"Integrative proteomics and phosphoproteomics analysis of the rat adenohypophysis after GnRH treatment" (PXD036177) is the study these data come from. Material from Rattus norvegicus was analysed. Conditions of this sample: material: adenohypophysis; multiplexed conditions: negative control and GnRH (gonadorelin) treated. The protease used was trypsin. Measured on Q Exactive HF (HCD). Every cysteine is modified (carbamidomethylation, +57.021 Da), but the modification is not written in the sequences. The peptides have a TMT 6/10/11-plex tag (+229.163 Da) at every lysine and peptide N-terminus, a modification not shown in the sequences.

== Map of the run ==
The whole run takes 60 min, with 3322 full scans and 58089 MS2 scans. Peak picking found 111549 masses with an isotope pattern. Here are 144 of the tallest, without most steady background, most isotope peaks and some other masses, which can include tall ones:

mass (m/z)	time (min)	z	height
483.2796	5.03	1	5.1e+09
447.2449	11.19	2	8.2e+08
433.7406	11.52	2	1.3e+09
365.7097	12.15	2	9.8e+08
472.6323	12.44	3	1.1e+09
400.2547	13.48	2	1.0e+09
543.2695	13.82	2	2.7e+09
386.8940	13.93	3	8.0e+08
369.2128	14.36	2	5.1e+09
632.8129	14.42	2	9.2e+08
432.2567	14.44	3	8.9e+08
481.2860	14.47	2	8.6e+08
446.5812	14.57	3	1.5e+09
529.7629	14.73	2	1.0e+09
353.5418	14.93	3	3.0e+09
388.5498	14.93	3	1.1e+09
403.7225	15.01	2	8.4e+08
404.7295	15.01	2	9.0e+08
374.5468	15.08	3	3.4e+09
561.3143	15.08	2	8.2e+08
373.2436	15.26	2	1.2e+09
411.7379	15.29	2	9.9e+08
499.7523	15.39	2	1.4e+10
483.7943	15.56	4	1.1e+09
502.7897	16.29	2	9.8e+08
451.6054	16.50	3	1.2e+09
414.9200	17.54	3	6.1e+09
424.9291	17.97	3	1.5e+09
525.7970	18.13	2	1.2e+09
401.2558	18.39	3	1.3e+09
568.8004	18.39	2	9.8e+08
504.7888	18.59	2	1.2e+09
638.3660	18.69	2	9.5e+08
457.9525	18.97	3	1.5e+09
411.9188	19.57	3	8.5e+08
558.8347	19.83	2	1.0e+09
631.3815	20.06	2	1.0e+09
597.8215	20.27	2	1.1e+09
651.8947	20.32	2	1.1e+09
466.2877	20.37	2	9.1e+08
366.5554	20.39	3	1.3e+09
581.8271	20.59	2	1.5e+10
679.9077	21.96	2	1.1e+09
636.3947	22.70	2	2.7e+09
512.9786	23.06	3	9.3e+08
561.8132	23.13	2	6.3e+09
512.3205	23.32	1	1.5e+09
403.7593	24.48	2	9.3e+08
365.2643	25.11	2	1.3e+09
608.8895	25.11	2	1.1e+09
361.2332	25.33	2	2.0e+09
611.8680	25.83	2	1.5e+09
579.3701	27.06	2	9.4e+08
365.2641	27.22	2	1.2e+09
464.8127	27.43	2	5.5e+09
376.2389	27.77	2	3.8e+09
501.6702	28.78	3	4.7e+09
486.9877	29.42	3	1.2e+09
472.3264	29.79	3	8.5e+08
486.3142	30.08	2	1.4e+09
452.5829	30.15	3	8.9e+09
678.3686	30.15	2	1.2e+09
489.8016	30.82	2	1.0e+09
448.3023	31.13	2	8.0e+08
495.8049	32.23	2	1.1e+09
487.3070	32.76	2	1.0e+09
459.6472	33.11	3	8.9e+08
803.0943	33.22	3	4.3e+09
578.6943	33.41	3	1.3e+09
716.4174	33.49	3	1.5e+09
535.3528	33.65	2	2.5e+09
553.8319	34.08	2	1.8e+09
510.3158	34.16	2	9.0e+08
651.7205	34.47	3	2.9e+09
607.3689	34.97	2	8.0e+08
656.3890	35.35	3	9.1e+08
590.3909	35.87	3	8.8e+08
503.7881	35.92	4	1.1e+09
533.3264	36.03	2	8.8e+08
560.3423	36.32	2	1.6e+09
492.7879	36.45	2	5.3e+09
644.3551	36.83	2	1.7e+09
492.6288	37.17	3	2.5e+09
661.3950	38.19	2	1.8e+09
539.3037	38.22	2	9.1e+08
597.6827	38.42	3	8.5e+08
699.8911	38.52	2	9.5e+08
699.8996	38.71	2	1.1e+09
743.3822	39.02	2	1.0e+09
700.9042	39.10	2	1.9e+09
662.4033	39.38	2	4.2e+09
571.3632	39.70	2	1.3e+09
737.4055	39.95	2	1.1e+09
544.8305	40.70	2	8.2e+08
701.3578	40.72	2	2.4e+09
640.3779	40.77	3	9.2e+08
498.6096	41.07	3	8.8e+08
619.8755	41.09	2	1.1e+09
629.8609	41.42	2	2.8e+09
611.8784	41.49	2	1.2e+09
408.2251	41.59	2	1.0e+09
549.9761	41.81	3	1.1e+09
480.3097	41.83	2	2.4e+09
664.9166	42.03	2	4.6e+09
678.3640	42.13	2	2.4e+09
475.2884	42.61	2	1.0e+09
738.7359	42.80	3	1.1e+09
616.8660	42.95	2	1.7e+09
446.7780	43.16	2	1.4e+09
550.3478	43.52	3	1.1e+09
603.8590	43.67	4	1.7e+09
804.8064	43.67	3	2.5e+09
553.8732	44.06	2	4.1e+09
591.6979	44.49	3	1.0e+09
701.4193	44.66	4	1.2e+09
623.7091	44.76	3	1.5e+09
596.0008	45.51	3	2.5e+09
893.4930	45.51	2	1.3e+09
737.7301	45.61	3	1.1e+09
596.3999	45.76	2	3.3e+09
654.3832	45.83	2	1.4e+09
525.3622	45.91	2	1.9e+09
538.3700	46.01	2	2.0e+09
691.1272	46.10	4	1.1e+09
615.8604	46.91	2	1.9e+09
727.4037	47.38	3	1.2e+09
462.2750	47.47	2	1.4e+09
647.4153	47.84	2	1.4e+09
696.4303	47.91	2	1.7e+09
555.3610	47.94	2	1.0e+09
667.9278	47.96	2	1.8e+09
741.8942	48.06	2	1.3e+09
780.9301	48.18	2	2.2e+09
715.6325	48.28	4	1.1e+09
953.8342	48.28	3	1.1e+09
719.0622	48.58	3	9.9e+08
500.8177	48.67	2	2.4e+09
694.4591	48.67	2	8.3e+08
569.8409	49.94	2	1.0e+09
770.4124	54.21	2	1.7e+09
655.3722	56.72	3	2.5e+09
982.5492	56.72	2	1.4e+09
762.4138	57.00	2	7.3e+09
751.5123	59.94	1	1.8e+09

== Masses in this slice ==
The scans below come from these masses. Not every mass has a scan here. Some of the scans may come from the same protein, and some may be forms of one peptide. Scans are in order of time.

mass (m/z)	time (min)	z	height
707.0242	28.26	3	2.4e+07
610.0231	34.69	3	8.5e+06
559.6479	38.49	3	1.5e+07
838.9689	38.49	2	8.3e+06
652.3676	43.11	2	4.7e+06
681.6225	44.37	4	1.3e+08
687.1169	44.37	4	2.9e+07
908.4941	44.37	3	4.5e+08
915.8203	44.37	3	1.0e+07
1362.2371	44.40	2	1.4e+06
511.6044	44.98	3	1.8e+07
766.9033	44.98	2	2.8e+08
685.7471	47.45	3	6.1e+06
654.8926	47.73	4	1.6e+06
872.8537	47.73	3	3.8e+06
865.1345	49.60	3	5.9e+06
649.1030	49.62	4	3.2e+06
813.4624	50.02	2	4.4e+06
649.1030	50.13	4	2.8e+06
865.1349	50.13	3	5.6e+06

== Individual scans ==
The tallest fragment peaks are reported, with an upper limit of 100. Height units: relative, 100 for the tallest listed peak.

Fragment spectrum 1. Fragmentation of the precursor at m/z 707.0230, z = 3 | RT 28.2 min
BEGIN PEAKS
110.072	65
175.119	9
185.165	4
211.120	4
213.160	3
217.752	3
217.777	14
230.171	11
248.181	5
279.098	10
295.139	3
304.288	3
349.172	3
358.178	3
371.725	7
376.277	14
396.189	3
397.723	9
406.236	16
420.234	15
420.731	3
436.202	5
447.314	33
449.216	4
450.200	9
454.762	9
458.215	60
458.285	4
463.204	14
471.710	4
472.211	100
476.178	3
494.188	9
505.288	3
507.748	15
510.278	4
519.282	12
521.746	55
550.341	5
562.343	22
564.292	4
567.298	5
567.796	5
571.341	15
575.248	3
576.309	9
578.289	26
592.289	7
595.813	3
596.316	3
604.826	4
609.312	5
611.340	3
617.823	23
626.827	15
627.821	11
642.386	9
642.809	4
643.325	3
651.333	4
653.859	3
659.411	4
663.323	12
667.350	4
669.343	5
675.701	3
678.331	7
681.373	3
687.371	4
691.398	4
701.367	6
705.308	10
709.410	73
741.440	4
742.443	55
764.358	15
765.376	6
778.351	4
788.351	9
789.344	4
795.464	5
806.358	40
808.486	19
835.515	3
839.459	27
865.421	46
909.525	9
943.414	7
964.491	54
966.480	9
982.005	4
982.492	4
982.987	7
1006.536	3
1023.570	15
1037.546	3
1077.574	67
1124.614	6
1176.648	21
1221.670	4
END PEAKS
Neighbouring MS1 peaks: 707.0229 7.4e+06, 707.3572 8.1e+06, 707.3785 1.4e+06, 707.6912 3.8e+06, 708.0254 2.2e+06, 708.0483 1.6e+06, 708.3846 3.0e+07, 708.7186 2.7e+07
Top candidate: EEGCTHVIVTTACGSLR, 99%
Source protein: S-methyl-5'-thioadenosine phosphorylase (Mtap, A0A0G2K583)
Matched peaks: 110.072: imm. H, 175.119: y1, 185.165: int. VI-CO, 213.160: int. VI, 230.171: tag ion, 463.204: b6-H2O²⁺, 472.211: b6²⁺, 521.746: b7²⁺, 578.289: b8²⁺, 592.289: y5, 627.821: b9²⁺, 663.323: y6, 669.343: b10-H2O²⁺, 705.308: b4, 788.351: b5-H2O, 806.358: b5, 865.421: y8, 943.414: b6, 964.491: y9, 1077.574: y10, 1176.648: y11

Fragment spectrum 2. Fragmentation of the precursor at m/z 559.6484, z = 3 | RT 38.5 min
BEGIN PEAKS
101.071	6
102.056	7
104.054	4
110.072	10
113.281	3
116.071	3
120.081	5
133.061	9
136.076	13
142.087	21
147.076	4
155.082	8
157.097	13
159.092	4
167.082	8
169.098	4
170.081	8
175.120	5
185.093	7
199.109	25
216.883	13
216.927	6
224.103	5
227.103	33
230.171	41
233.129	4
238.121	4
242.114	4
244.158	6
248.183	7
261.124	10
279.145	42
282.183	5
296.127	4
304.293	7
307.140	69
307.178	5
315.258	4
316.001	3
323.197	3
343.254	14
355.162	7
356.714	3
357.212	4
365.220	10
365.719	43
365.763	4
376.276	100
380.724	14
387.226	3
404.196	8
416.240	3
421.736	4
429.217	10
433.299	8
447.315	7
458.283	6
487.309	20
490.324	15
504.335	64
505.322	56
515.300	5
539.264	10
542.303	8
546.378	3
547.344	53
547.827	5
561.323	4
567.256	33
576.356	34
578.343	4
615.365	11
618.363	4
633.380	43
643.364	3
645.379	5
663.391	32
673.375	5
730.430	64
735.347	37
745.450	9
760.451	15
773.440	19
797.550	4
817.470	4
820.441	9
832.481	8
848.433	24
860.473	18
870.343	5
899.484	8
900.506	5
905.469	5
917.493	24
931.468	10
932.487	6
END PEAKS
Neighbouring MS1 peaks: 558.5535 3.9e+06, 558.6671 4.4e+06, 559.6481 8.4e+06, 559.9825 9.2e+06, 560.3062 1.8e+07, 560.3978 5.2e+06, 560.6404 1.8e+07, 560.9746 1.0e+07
Top candidate: LFGPESGPSAEK, 99%
Source protein: FUN14 domain-containing protein 2 (Fundc2, A0ABK0L7N0)
Matched peaks: 102.056: imm. E, 120.081: imm. F, 224.103: int. SGP-H2O, 230.171: tag ion, 242.114: int. SGP, 244.158: y2-H2O²⁺, 315.258: a1, 323.197: y4-H2O²⁺, 343.254: b1, 376.276: y1, 380.724: y5²⁺, 487.309: y2-H2O, 490.324: b2, 505.322: y2, 547.344: b3, 576.356: y3, 645.379: y4-H2O, 663.391: y4, 745.450: a5, 773.440: b5, 817.470: y6, 832.481: a6, 860.473: b6, 899.484: b7-H2O, 917.493: b7

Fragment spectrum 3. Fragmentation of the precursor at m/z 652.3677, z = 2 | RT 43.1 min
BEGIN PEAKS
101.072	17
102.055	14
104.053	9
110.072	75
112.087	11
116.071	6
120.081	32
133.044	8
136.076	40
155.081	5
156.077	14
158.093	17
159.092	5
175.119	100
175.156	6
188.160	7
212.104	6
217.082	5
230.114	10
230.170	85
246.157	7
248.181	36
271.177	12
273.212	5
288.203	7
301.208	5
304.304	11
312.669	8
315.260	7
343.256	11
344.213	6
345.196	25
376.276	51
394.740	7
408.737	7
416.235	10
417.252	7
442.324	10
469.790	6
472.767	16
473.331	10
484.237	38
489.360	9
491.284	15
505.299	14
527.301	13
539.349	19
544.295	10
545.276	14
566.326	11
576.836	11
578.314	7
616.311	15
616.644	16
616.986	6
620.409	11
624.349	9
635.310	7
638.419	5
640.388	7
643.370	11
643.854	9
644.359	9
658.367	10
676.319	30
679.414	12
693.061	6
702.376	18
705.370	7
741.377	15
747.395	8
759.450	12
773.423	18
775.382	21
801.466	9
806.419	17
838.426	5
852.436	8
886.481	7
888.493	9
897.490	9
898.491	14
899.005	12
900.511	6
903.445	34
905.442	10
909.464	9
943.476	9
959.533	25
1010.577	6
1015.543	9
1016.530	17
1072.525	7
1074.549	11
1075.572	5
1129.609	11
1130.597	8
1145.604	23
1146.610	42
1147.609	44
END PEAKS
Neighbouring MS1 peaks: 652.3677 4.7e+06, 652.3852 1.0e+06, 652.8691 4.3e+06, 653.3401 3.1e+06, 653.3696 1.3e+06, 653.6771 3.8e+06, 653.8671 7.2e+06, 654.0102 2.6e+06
Top candidate: DAEMVQLLR, 99%
Source protein: NF-kappa-B inhibitor beta (Nfkbib, Q9JIA3)
Matched peaks: 101.072: imm. Q, 102.055: imm. E, 104.053: imm. M, 112.087: imm. R-NH3, 158.093: y1-NH3, 175.119: y1, 230.170: tag ion, 271.177: y2-NH3, 288.203: y2, 345.196: b1, 416.235: b2, 545.276: b3, 643.370: parent-H2O²⁺, 643.854: parent-NH3²⁺, 644.359: parent-NH3²⁺+i, 676.319: b4, 747.395: a5, 759.450: y6, 775.382: b5, 888.493: y7, 903.445: b6, 959.533: y8, 1016.530: b7, 1129.609: b8

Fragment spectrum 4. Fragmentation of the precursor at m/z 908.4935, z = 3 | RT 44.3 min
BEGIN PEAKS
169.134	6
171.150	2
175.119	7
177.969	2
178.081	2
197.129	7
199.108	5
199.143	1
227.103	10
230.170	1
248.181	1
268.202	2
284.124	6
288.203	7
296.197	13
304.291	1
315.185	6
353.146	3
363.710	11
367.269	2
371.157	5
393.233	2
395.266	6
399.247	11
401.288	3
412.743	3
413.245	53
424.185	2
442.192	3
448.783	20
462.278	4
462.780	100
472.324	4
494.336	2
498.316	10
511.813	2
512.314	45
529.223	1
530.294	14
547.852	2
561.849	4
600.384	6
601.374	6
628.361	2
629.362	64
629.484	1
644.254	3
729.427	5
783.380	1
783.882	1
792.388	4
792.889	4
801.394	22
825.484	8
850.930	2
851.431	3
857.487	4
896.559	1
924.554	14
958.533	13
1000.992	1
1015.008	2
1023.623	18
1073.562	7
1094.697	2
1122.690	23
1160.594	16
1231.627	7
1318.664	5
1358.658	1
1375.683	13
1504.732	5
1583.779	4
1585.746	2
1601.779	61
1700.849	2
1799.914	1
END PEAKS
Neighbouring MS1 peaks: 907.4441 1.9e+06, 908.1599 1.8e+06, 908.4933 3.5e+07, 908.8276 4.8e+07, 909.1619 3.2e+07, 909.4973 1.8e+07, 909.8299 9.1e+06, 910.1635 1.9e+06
Top candidate: YHVPVVVVPEGSASDTQEQAILR, 99%
Source protein: Dolichyl-diphosphooligosaccharide--protein glycosyltransferase subunit 2 (Rpn2, P25235)
Matched peaks: 169.134: int. VP-CO, 171.150: int. VV-CO, 175.119: y1, 197.129: int. VP, 199.108: int. PE-CO, 199.143: int. VV, 227.103: int. PE, 230.170: tag ion, 284.124: int. PEG, 288.203: y2, 296.197: int. VPV, 315.185: b3²⁺, 363.710: b4²⁺, 371.157: int. PEGS, 393.233: b1, 395.266: int. VPVV, 401.288: y3, 413.245: b5²⁺, 442.192: int. PEGSA, 462.780: b6²⁺, 472.324: y4, 494.336: int. PVVVV, 512.314: b7²⁺, 529.223: int. PEGSAS, 530.294: b2, 561.849: b8²⁺, 600.384: y5, 629.362: b3, 729.427: y6, 792.388: y15-H2O²⁺, 792.889: y15-H2O²⁺+i, 801.394: y15²⁺, 825.484: b5, 850.930: y16²⁺, 851.431: y16²⁺+i, 857.487: y7, 896.559: a6, 924.554: b6, 958.533: y8, 1023.623: b7, 1073.562: y9, 1094.697: a8, 1122.690: b8, 1160.594: y10, 1231.627: y11, 1318.664: y12, 1358.658: y13-NH3, 1375.683: y13, 1504.732: y14, 1583.779: y15-H2O, 1601.779: y15, 1700.849: y16, 1799.914: y17

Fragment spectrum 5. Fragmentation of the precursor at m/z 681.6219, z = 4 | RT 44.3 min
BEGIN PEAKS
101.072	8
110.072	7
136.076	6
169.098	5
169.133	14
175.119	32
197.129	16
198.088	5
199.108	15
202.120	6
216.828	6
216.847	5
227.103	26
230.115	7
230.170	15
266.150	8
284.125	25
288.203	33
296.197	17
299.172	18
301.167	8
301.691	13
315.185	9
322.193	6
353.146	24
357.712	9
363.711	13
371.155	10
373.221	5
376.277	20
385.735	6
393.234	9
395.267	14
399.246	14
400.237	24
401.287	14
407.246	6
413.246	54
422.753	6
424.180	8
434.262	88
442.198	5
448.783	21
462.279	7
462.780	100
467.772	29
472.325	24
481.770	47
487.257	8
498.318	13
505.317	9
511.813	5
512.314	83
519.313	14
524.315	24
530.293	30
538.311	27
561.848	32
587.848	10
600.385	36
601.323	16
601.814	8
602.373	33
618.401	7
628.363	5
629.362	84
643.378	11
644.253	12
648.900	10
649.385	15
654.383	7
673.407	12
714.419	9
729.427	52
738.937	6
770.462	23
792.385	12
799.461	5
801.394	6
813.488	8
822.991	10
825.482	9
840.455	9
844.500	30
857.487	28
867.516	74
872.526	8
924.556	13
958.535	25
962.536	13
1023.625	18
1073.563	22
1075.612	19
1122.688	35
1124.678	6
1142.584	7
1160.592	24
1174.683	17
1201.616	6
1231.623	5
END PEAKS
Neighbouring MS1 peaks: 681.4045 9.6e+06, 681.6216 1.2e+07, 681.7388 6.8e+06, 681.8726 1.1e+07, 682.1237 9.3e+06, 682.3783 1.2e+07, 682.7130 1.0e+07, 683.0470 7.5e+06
The same neutral mass as scan 4, at another charge and at about the same time. The peaks in common include that scan's y5, y6, y7, y8, y9, y10, y11 and y15²⁺.
Top candidate: YHVPVVVVPEGSASDTQEQAILR, 99%
Source protein: Dolichyl-diphosphooligosaccharide--protein glycosyltransferase subunit 2 (Rpn2, P25235)
Matched peaks: 101.072: imm. Q, 110.072: imm. H, 136.076: imm. Y, 169.133: int. VP-CO, 175.119: y1, 197.129: int. VP, 199.108: int. PE-CO, 202.120: int. TQ-CO, 227.103: int. PE, 230.115: int. TQ, 230.170: tag ion, 284.125: int. PEG, 288.203: y2, 296.197: int. VPV, 315.185: b3²⁺, 363.711: b4²⁺, 371.155: int. PEGS, 393.234: b1, 395.267: int. VPVV, 401.287: y3, 413.246: b5²⁺, 442.198: int. PEGSA, 462.780: b6²⁺, 472.325: y4, 512.314: b7²⁺, 530.293: b2, 561.848: b8²⁺, 600.385: y5, 629.362: b3, 729.427: y6, 792.385: y15-H2O²⁺, 801.394: y15²⁺, 825.482: b5, 840.455: y7-NH3, 857.487: y7, 924.556: b6, 958.535: y8, 1023.625: b7, 1073.563: y9, 1122.688: b8, 1142.584: y10-H2O, 1160.592: y10, 1231.623: y11
Probably co-isolated: YLHVGYIVPPAPEK [z=3] - 376.277: y1, 505.317: y2, 602.373: y3, 643.378: b3, 673.407: y4, 770.462: y5, 867.516: y6, 962.536: b6, 1075.612: b7, 1174.683: b8

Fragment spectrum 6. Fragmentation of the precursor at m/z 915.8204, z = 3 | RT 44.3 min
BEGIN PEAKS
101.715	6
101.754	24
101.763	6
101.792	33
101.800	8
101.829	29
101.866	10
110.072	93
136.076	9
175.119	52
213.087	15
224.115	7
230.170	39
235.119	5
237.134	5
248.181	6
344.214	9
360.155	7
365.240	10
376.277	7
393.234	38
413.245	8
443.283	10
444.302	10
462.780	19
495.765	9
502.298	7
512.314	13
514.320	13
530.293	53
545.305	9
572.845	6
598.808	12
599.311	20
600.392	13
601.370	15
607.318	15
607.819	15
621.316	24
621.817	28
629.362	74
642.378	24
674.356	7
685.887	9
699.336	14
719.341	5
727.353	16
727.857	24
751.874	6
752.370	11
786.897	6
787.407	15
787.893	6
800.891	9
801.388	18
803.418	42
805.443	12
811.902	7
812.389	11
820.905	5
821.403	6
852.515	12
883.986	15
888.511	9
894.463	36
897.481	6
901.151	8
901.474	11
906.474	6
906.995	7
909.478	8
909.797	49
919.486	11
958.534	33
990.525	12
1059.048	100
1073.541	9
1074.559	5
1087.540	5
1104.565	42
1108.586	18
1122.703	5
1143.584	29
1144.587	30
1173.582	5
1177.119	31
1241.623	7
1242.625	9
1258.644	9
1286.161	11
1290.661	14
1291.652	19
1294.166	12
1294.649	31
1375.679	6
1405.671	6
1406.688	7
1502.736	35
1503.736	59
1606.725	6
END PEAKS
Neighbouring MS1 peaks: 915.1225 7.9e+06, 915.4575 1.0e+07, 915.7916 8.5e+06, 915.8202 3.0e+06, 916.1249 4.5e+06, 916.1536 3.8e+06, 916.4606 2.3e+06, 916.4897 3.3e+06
Compared with scan 4, the neutral mass is about 21.98 Da heavier. Shared peaks include scan 4's b2, b3, b5²⁺, b6²⁺, b7²⁺, y1, y8 and y13. Shifted by that mass, divided by the ion's charge: that scan's y15²⁺ to 812.389.
Top candidate: YHVPVVVVPEGSASDTQEQAILR plus a sodium ion in place of a proton (+21.982 Da), site not determined, 90%
Source protein: Dolichyl-diphosphooligosaccharide--protein glycosyltransferase subunit 2 (Rpn2, P25235)
Matched peaks: 110.072: imm. H, 136.076: imm. Y, 175.119: y1, 230.170: tag ion, 237.134: int. HV, 365.240: a1, 393.234: b1, 413.245: b5²⁺, 462.780: b6²⁺, 502.298: a2, 512.314: b7²⁺, 530.293: b2, 601.370: a3, 607.318: y11-H2O²⁺, 607.819: y11-H2O²⁺+i, 629.362: b3, 685.887: b10²⁺, 812.389: y15²⁺, 894.463: b15²⁺, 958.534: y8, 1059.048: y20²⁺, 1108.586: y21²⁺, 1177.119: y22²⁺, 1286.161: b22²⁺, 1375.679: y13, 1606.725: y15-NH3

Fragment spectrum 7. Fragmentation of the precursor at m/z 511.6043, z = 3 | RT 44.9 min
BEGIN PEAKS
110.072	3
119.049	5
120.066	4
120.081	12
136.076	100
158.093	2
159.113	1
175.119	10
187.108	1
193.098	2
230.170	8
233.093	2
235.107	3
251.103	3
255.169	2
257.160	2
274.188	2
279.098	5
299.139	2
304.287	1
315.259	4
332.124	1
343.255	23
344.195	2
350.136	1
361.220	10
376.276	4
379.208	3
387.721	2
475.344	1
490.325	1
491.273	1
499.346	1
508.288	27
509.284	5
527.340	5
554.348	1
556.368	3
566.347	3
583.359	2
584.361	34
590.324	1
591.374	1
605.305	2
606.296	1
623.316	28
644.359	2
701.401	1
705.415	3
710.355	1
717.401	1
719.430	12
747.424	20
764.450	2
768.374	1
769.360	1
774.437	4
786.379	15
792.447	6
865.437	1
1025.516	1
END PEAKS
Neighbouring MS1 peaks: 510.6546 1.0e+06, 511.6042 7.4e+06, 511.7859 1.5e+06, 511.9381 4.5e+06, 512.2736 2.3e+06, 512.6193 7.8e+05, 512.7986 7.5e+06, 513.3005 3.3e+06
Top candidate: LPSGYYDFSVR, 99%
Source protein: Dolichyl-diphosphooligosaccharide--protein glycosyltransferase subunit 2 (Rpn2, P25235)
Matched peaks: 120.081: imm. F, 136.076: imm. Y, 158.093: y1-NH3, 159.113: int. SV-CO, 175.119: y1, 187.108: int. SV, 230.170: tag ion, 235.107: int. FS, 251.103: int. YD-CO, 257.160: y2-NH3, 274.188: y2, 279.098: int. YD, 315.259: a1, 332.124: int. DFS-H2O, 343.255: b1, 344.195: y3-NH3, 350.136: int. DFS, 361.220: y3, 499.346: a3, 508.288: y4, 527.340: b3, 556.368: a4, 566.347: b4-H2O, 584.361: b4, 605.305: y5-H2O, 623.316: y5, 719.430: a5, 747.424: b5, 768.374: y6-H2O, 786.379: y6, 1025.516: b7

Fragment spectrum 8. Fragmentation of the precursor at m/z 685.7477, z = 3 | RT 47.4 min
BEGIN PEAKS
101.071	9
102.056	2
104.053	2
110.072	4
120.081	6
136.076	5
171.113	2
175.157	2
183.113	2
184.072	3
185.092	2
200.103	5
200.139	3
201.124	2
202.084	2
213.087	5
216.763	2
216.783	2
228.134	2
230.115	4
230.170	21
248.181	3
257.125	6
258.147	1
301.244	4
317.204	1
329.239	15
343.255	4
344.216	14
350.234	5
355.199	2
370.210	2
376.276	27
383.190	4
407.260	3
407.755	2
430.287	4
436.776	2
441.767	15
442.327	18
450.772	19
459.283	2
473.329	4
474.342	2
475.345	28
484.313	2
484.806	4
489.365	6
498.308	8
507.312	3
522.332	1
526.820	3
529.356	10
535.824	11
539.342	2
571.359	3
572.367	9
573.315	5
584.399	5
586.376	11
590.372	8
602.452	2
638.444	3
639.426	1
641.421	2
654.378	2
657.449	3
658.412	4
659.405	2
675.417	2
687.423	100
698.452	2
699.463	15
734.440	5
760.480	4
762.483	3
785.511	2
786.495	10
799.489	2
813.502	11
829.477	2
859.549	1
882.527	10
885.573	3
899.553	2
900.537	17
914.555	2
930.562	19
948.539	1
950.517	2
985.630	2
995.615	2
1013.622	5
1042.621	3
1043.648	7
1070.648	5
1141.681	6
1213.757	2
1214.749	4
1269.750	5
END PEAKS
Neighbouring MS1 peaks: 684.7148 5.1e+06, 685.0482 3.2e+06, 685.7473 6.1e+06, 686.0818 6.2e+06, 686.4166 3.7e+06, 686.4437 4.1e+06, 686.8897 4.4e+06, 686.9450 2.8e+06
Top candidate: SIVGLNSLGAQVPDVK, 99%
Source protein: Dolichyl-diphosphooligosaccharide--protein glycosyltransferase subunit 2 (Rpn2, P25235)
Matched peaks: 101.071: imm. Q, 171.113: int. GL, 183.113: int. SL-H2O, 184.072: int. NS-H2O, 185.092: int. PD-CO, 200.103: int. AQ, 200.139: int. LN-CO, 201.124: int. SL, 202.084: int. NS, 213.087: int. PD, 228.134: int. LN, 230.170: tag ion, 257.125: int. GAQ, 258.147: int. SLG, 317.204: b1, 344.216: y4²⁺, 370.210: int. LGAQ, 376.276: y1, 430.287: b2, 475.345: y2, 529.356: b3, 572.367: y3-H2O, 586.376: b4, 590.372: y3, 687.423: y4, 699.463: b5, 785.511: a6, 786.495: y5, 813.502: b6, 882.527: b7-H2O, 900.537: b7, 914.555: y6, 985.630: a8, 995.615: b8-H2O, 1013.622: b8, 1042.621: y8, 1070.648: b9, 1141.681: b10, 1269.750: b11

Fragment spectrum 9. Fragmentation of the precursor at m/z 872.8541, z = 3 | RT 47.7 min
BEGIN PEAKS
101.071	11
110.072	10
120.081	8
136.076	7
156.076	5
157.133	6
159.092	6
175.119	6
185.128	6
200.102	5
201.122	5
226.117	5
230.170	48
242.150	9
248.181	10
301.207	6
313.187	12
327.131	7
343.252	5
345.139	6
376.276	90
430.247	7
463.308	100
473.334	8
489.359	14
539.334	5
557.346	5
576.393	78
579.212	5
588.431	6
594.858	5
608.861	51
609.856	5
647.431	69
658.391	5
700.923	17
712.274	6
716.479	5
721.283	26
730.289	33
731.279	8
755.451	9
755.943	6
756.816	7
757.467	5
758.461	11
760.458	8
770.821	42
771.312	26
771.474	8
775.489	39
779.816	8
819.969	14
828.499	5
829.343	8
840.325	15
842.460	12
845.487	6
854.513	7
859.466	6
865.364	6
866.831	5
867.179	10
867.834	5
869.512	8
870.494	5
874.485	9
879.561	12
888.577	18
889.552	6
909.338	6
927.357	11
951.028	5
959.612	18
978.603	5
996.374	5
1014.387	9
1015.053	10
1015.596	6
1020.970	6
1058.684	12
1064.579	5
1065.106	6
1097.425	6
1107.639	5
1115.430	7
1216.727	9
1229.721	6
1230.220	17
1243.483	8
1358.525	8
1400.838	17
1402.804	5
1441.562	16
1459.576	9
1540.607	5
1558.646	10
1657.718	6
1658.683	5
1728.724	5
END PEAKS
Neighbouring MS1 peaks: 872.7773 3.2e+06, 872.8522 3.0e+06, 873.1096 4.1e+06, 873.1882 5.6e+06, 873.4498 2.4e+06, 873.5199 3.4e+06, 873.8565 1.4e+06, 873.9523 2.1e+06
Top candidate: AEQMGLKPPVEVYQVLK, 99%
Source protein: Polymerase (DNA-directed), delta 4, isoform CRA_a (Pold4, A6HYW3)
Matched peaks: 101.071: imm. Q, 136.076: imm. Y, 230.170: tag ion, 301.207: b1, 376.276: y1, 430.247: b2, 489.359: y2, 588.431: y3, 594.858: y8-H2O²⁺, 608.861: b7²⁺, 700.923: y10²⁺, 716.479: y4, 755.451: b10²⁺, 819.969: b11²⁺, 859.466: b6, 866.831: parent-H2O³⁺, 867.179: parent-NH3³⁺, 869.512: b12²⁺, 879.561: y5, 951.028: b13²⁺, 978.603: y6, 1015.053: b14²⁺, 1064.579: b15²⁺, 1107.639: y7, 1216.727: b7, 1400.838: y10

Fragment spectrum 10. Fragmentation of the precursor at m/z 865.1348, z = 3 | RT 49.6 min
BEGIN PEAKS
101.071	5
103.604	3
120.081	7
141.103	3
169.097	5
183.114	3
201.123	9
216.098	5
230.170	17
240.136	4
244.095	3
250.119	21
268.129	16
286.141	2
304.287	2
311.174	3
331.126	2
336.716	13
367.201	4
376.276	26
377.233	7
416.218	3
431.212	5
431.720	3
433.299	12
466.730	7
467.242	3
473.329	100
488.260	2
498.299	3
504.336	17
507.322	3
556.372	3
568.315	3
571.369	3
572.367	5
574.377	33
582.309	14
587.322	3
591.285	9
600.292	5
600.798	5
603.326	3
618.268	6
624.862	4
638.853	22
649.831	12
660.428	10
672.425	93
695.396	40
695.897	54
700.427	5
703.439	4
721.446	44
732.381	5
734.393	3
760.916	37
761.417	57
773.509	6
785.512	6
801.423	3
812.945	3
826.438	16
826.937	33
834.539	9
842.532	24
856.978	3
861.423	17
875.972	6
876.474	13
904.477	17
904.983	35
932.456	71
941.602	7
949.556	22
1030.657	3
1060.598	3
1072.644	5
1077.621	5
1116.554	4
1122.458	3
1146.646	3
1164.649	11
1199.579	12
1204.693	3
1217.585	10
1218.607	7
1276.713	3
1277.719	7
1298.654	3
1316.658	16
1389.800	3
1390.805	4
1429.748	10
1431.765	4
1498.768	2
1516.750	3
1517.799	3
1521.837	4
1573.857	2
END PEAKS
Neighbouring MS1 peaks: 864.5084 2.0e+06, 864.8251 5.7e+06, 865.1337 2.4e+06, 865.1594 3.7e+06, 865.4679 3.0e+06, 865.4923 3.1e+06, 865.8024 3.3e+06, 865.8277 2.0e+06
Top candidate: FPEEEAPSTVLSQN(deam)LFTPK, 98%
Source protein: Dolichyl-diphosphooligosaccharide--protein glycosyltransferase subunit 2 (Rpn2, P25235)
Matched peaks: 101.071: imm. Q, 120.081: imm. F, 230.170: tag ion, 268.129: int. PST-H2O, 286.141: int. PST, 331.126: int. SQN(deam), 376.276: y1, 377.233: b1, 473.329: y2, 556.372: y3-H2O, 574.377: y3, 603.326: b3, 703.439: y4-H2O, 721.446: y4, 732.381: b4, 834.539: y5, 861.423: b5, 932.456: b6, 949.556: y6, 1060.598: y7-NH3, 1077.621: y7, 1116.554: b8, 1146.646: y8-H2O, 1164.649: y8, 1199.579: b9-H2O, 1217.585: b9, 1277.719: y9, 1298.654: b10-H2O, 1316.658: b10, 1429.748: b11, 1498.768: b12-H2O, 1516.750: b12

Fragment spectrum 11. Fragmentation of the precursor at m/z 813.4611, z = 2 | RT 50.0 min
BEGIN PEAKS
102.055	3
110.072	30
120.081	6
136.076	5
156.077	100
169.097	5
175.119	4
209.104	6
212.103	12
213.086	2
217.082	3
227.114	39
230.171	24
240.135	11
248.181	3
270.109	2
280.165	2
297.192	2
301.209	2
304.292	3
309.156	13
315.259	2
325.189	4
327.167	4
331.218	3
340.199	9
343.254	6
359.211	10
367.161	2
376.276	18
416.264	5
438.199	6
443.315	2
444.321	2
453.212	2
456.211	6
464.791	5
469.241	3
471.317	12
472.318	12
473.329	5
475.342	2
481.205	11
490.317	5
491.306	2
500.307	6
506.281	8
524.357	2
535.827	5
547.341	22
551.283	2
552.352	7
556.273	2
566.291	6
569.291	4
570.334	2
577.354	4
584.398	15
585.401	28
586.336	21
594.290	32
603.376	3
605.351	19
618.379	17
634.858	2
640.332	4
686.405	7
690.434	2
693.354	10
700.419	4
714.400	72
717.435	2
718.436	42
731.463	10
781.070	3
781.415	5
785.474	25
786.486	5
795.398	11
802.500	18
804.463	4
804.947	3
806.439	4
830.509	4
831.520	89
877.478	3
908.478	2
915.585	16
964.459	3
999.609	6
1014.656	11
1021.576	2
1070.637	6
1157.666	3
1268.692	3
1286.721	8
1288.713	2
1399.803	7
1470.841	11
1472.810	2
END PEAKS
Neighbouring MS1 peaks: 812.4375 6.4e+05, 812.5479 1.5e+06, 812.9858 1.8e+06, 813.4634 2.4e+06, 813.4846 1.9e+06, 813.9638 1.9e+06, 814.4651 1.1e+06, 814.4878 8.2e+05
Top candidate: EFVLLPAASELAH, 99%
Source protein: Serine/threonine-protein kinase D2 (Prkd2, Q5XIS9)
Matched peaks: 102.055: imm. E, 110.072: imm. H, 120.081: imm. F, 156.077: y1, 169.097: int. PA, 209.104: y2-H2O, 217.082: int. SE, 227.114: y2, 230.171: tag ion, 240.135: int. PAA, 327.167: int. PAAS, 331.218: a1, 340.199: y3, 359.211: b1, 456.211: int. PAASE, 469.241: y4, 506.281: b2, 556.273: y5, 569.291: int. PAASEL, 577.354: a3, 605.351: b3, 700.419: b4-H2O, 718.436: b4, 795.398: y8, 804.947: parent-NH3²⁺, 831.520: b5, 908.478: y9, 999.609: b7, 1021.576: y10, 1070.637: b8, 1286.721: b10, 1399.803: b11, 1470.841: b12

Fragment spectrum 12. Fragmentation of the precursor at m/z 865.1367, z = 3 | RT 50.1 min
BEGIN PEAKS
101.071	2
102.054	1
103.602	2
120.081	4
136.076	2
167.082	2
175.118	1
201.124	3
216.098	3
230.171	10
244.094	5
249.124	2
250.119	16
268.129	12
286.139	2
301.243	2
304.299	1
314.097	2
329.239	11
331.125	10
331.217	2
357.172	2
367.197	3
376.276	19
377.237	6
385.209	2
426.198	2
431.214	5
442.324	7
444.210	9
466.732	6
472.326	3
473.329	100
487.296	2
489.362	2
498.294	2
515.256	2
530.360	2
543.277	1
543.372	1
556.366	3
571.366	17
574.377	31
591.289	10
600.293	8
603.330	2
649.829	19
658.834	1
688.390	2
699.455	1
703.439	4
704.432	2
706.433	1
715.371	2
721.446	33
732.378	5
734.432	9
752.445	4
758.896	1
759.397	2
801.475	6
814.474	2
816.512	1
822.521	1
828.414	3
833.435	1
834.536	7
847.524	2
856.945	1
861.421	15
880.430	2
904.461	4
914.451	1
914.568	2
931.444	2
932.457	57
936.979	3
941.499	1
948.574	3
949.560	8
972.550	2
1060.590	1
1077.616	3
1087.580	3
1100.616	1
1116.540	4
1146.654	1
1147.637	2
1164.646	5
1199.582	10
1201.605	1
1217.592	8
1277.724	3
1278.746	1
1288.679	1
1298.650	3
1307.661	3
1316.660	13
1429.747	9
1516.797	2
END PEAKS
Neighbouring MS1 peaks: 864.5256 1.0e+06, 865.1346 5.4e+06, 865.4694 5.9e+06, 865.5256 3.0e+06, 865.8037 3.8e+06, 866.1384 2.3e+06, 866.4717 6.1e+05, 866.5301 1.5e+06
The same precursor as scan 10. Recurring here: scan 10's y2, y3, y4, y5, y6, y7, y8 and y9.
Top candidate: FPEEEAPSTVLSQN(deam)LFTPK, 95%
Source protein: Dolichyl-diphosphooligosaccharide--protein glycosyltransferase subunit 2 (Rpn2, P25235)
Matched peaks: 101.071: imm. Q, 102.054: imm. E, 120.081: imm. F, 201.124: int. TV, 216.098: int. SQ, 230.171: tag ion, 244.094: int. QN(deam), 249.124: int. FT, 268.129: int. PST-H2O, 286.139: int. PST, 331.125: int. SQN(deam), 376.276: y1, 377.237: b1, 385.209: int. PSTV, 444.210: int. LSQN(deam), 473.329: y2, 498.294: int. PSTVL, 556.366: y3-H2O, 574.377: y3, 603.330: b3, 703.439: y4-H2O, 721.446: y4, 732.378: b4, 816.512: y5-H2O, 834.536: y5, 861.421: b5, 904.461: a6, 914.451: b6-H2O, 932.457: b6, 949.560: y6, 1060.590: y7-NH3, 1077.616: y7, 1116.540: b8, 1164.646: y8, 1199.582: b9-H2O, 1217.592: b9, 1277.724: y9, 1298.650: b10-H2O, 1316.660: b10, 1429.747: b11

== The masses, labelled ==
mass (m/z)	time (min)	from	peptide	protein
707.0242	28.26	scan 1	EEGCTHVIVTTACGSLR	Mtap
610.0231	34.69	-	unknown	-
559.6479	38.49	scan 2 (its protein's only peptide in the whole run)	LFGPESGPSAEK	Fundc2 (rests on one peptide)
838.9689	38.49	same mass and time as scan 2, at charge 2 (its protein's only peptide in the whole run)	LFGPESGPSAEK	Fundc2 (rests on one peptide)
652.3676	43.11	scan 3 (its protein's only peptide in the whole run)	DAEMVQLLR	Nfkbib (rests on one peptide)
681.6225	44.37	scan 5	YHVPVVVVPEGSASDTQEQAILR	Rpn2
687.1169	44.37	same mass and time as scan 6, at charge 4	YHVPVVVVPEGSASDTQEQAILR and a sodium ion in place of a proton (+21.982 Da), position not fixed by the fragments	Rpn2
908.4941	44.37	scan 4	YHVPVVVVPEGSASDTQEQAILR	Rpn2
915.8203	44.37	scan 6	YHVPVVVVPEGSASDTQEQAILR with a sodium ion in place of a proton (+21.982 Da); the site is not settled	Rpn2
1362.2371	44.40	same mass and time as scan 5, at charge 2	YHVPVVVVPEGSASDTQEQAILR	Rpn2
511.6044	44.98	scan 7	LPSGYYDFSVR	Rpn2
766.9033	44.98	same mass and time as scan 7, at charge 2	LPSGYYDFSVR	Rpn2
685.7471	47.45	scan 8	SIVGLNSLGAQVPDVK	Rpn2
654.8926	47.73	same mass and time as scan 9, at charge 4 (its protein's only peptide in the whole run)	AEQMGLKPPVEVYQVLK	Pold4 (rests on one peptide)
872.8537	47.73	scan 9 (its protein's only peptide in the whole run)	AEQMGLKPPVEVYQVLK	Pold4 (rests on one peptide)
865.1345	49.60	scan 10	FPEEEAPSTVLSQN(deam)LFTPK	Rpn2
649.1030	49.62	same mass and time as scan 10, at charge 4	FPEEEAPSTVLSQN(deam)LFTPK	Rpn2
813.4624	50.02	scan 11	EFVLLPAASELAH	Prkd2
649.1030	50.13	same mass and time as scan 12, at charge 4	FPEEEAPSTVLSQN(deam)LFTPK	Rpn2
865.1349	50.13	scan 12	FPEEEAPSTVLSQN(deam)LFTPK	Rpn2

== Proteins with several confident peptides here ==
- Scans 4, 5, 6, 7, 8, 10 and 12: 4 peptides of Dolichyl-diphosphooligosaccharide--protein glycosyltransferase subunit 2 (Rpn2, P25235). These scans cover residues 54-69, 267-289, 341-351 and 505-523 of its 631 residues.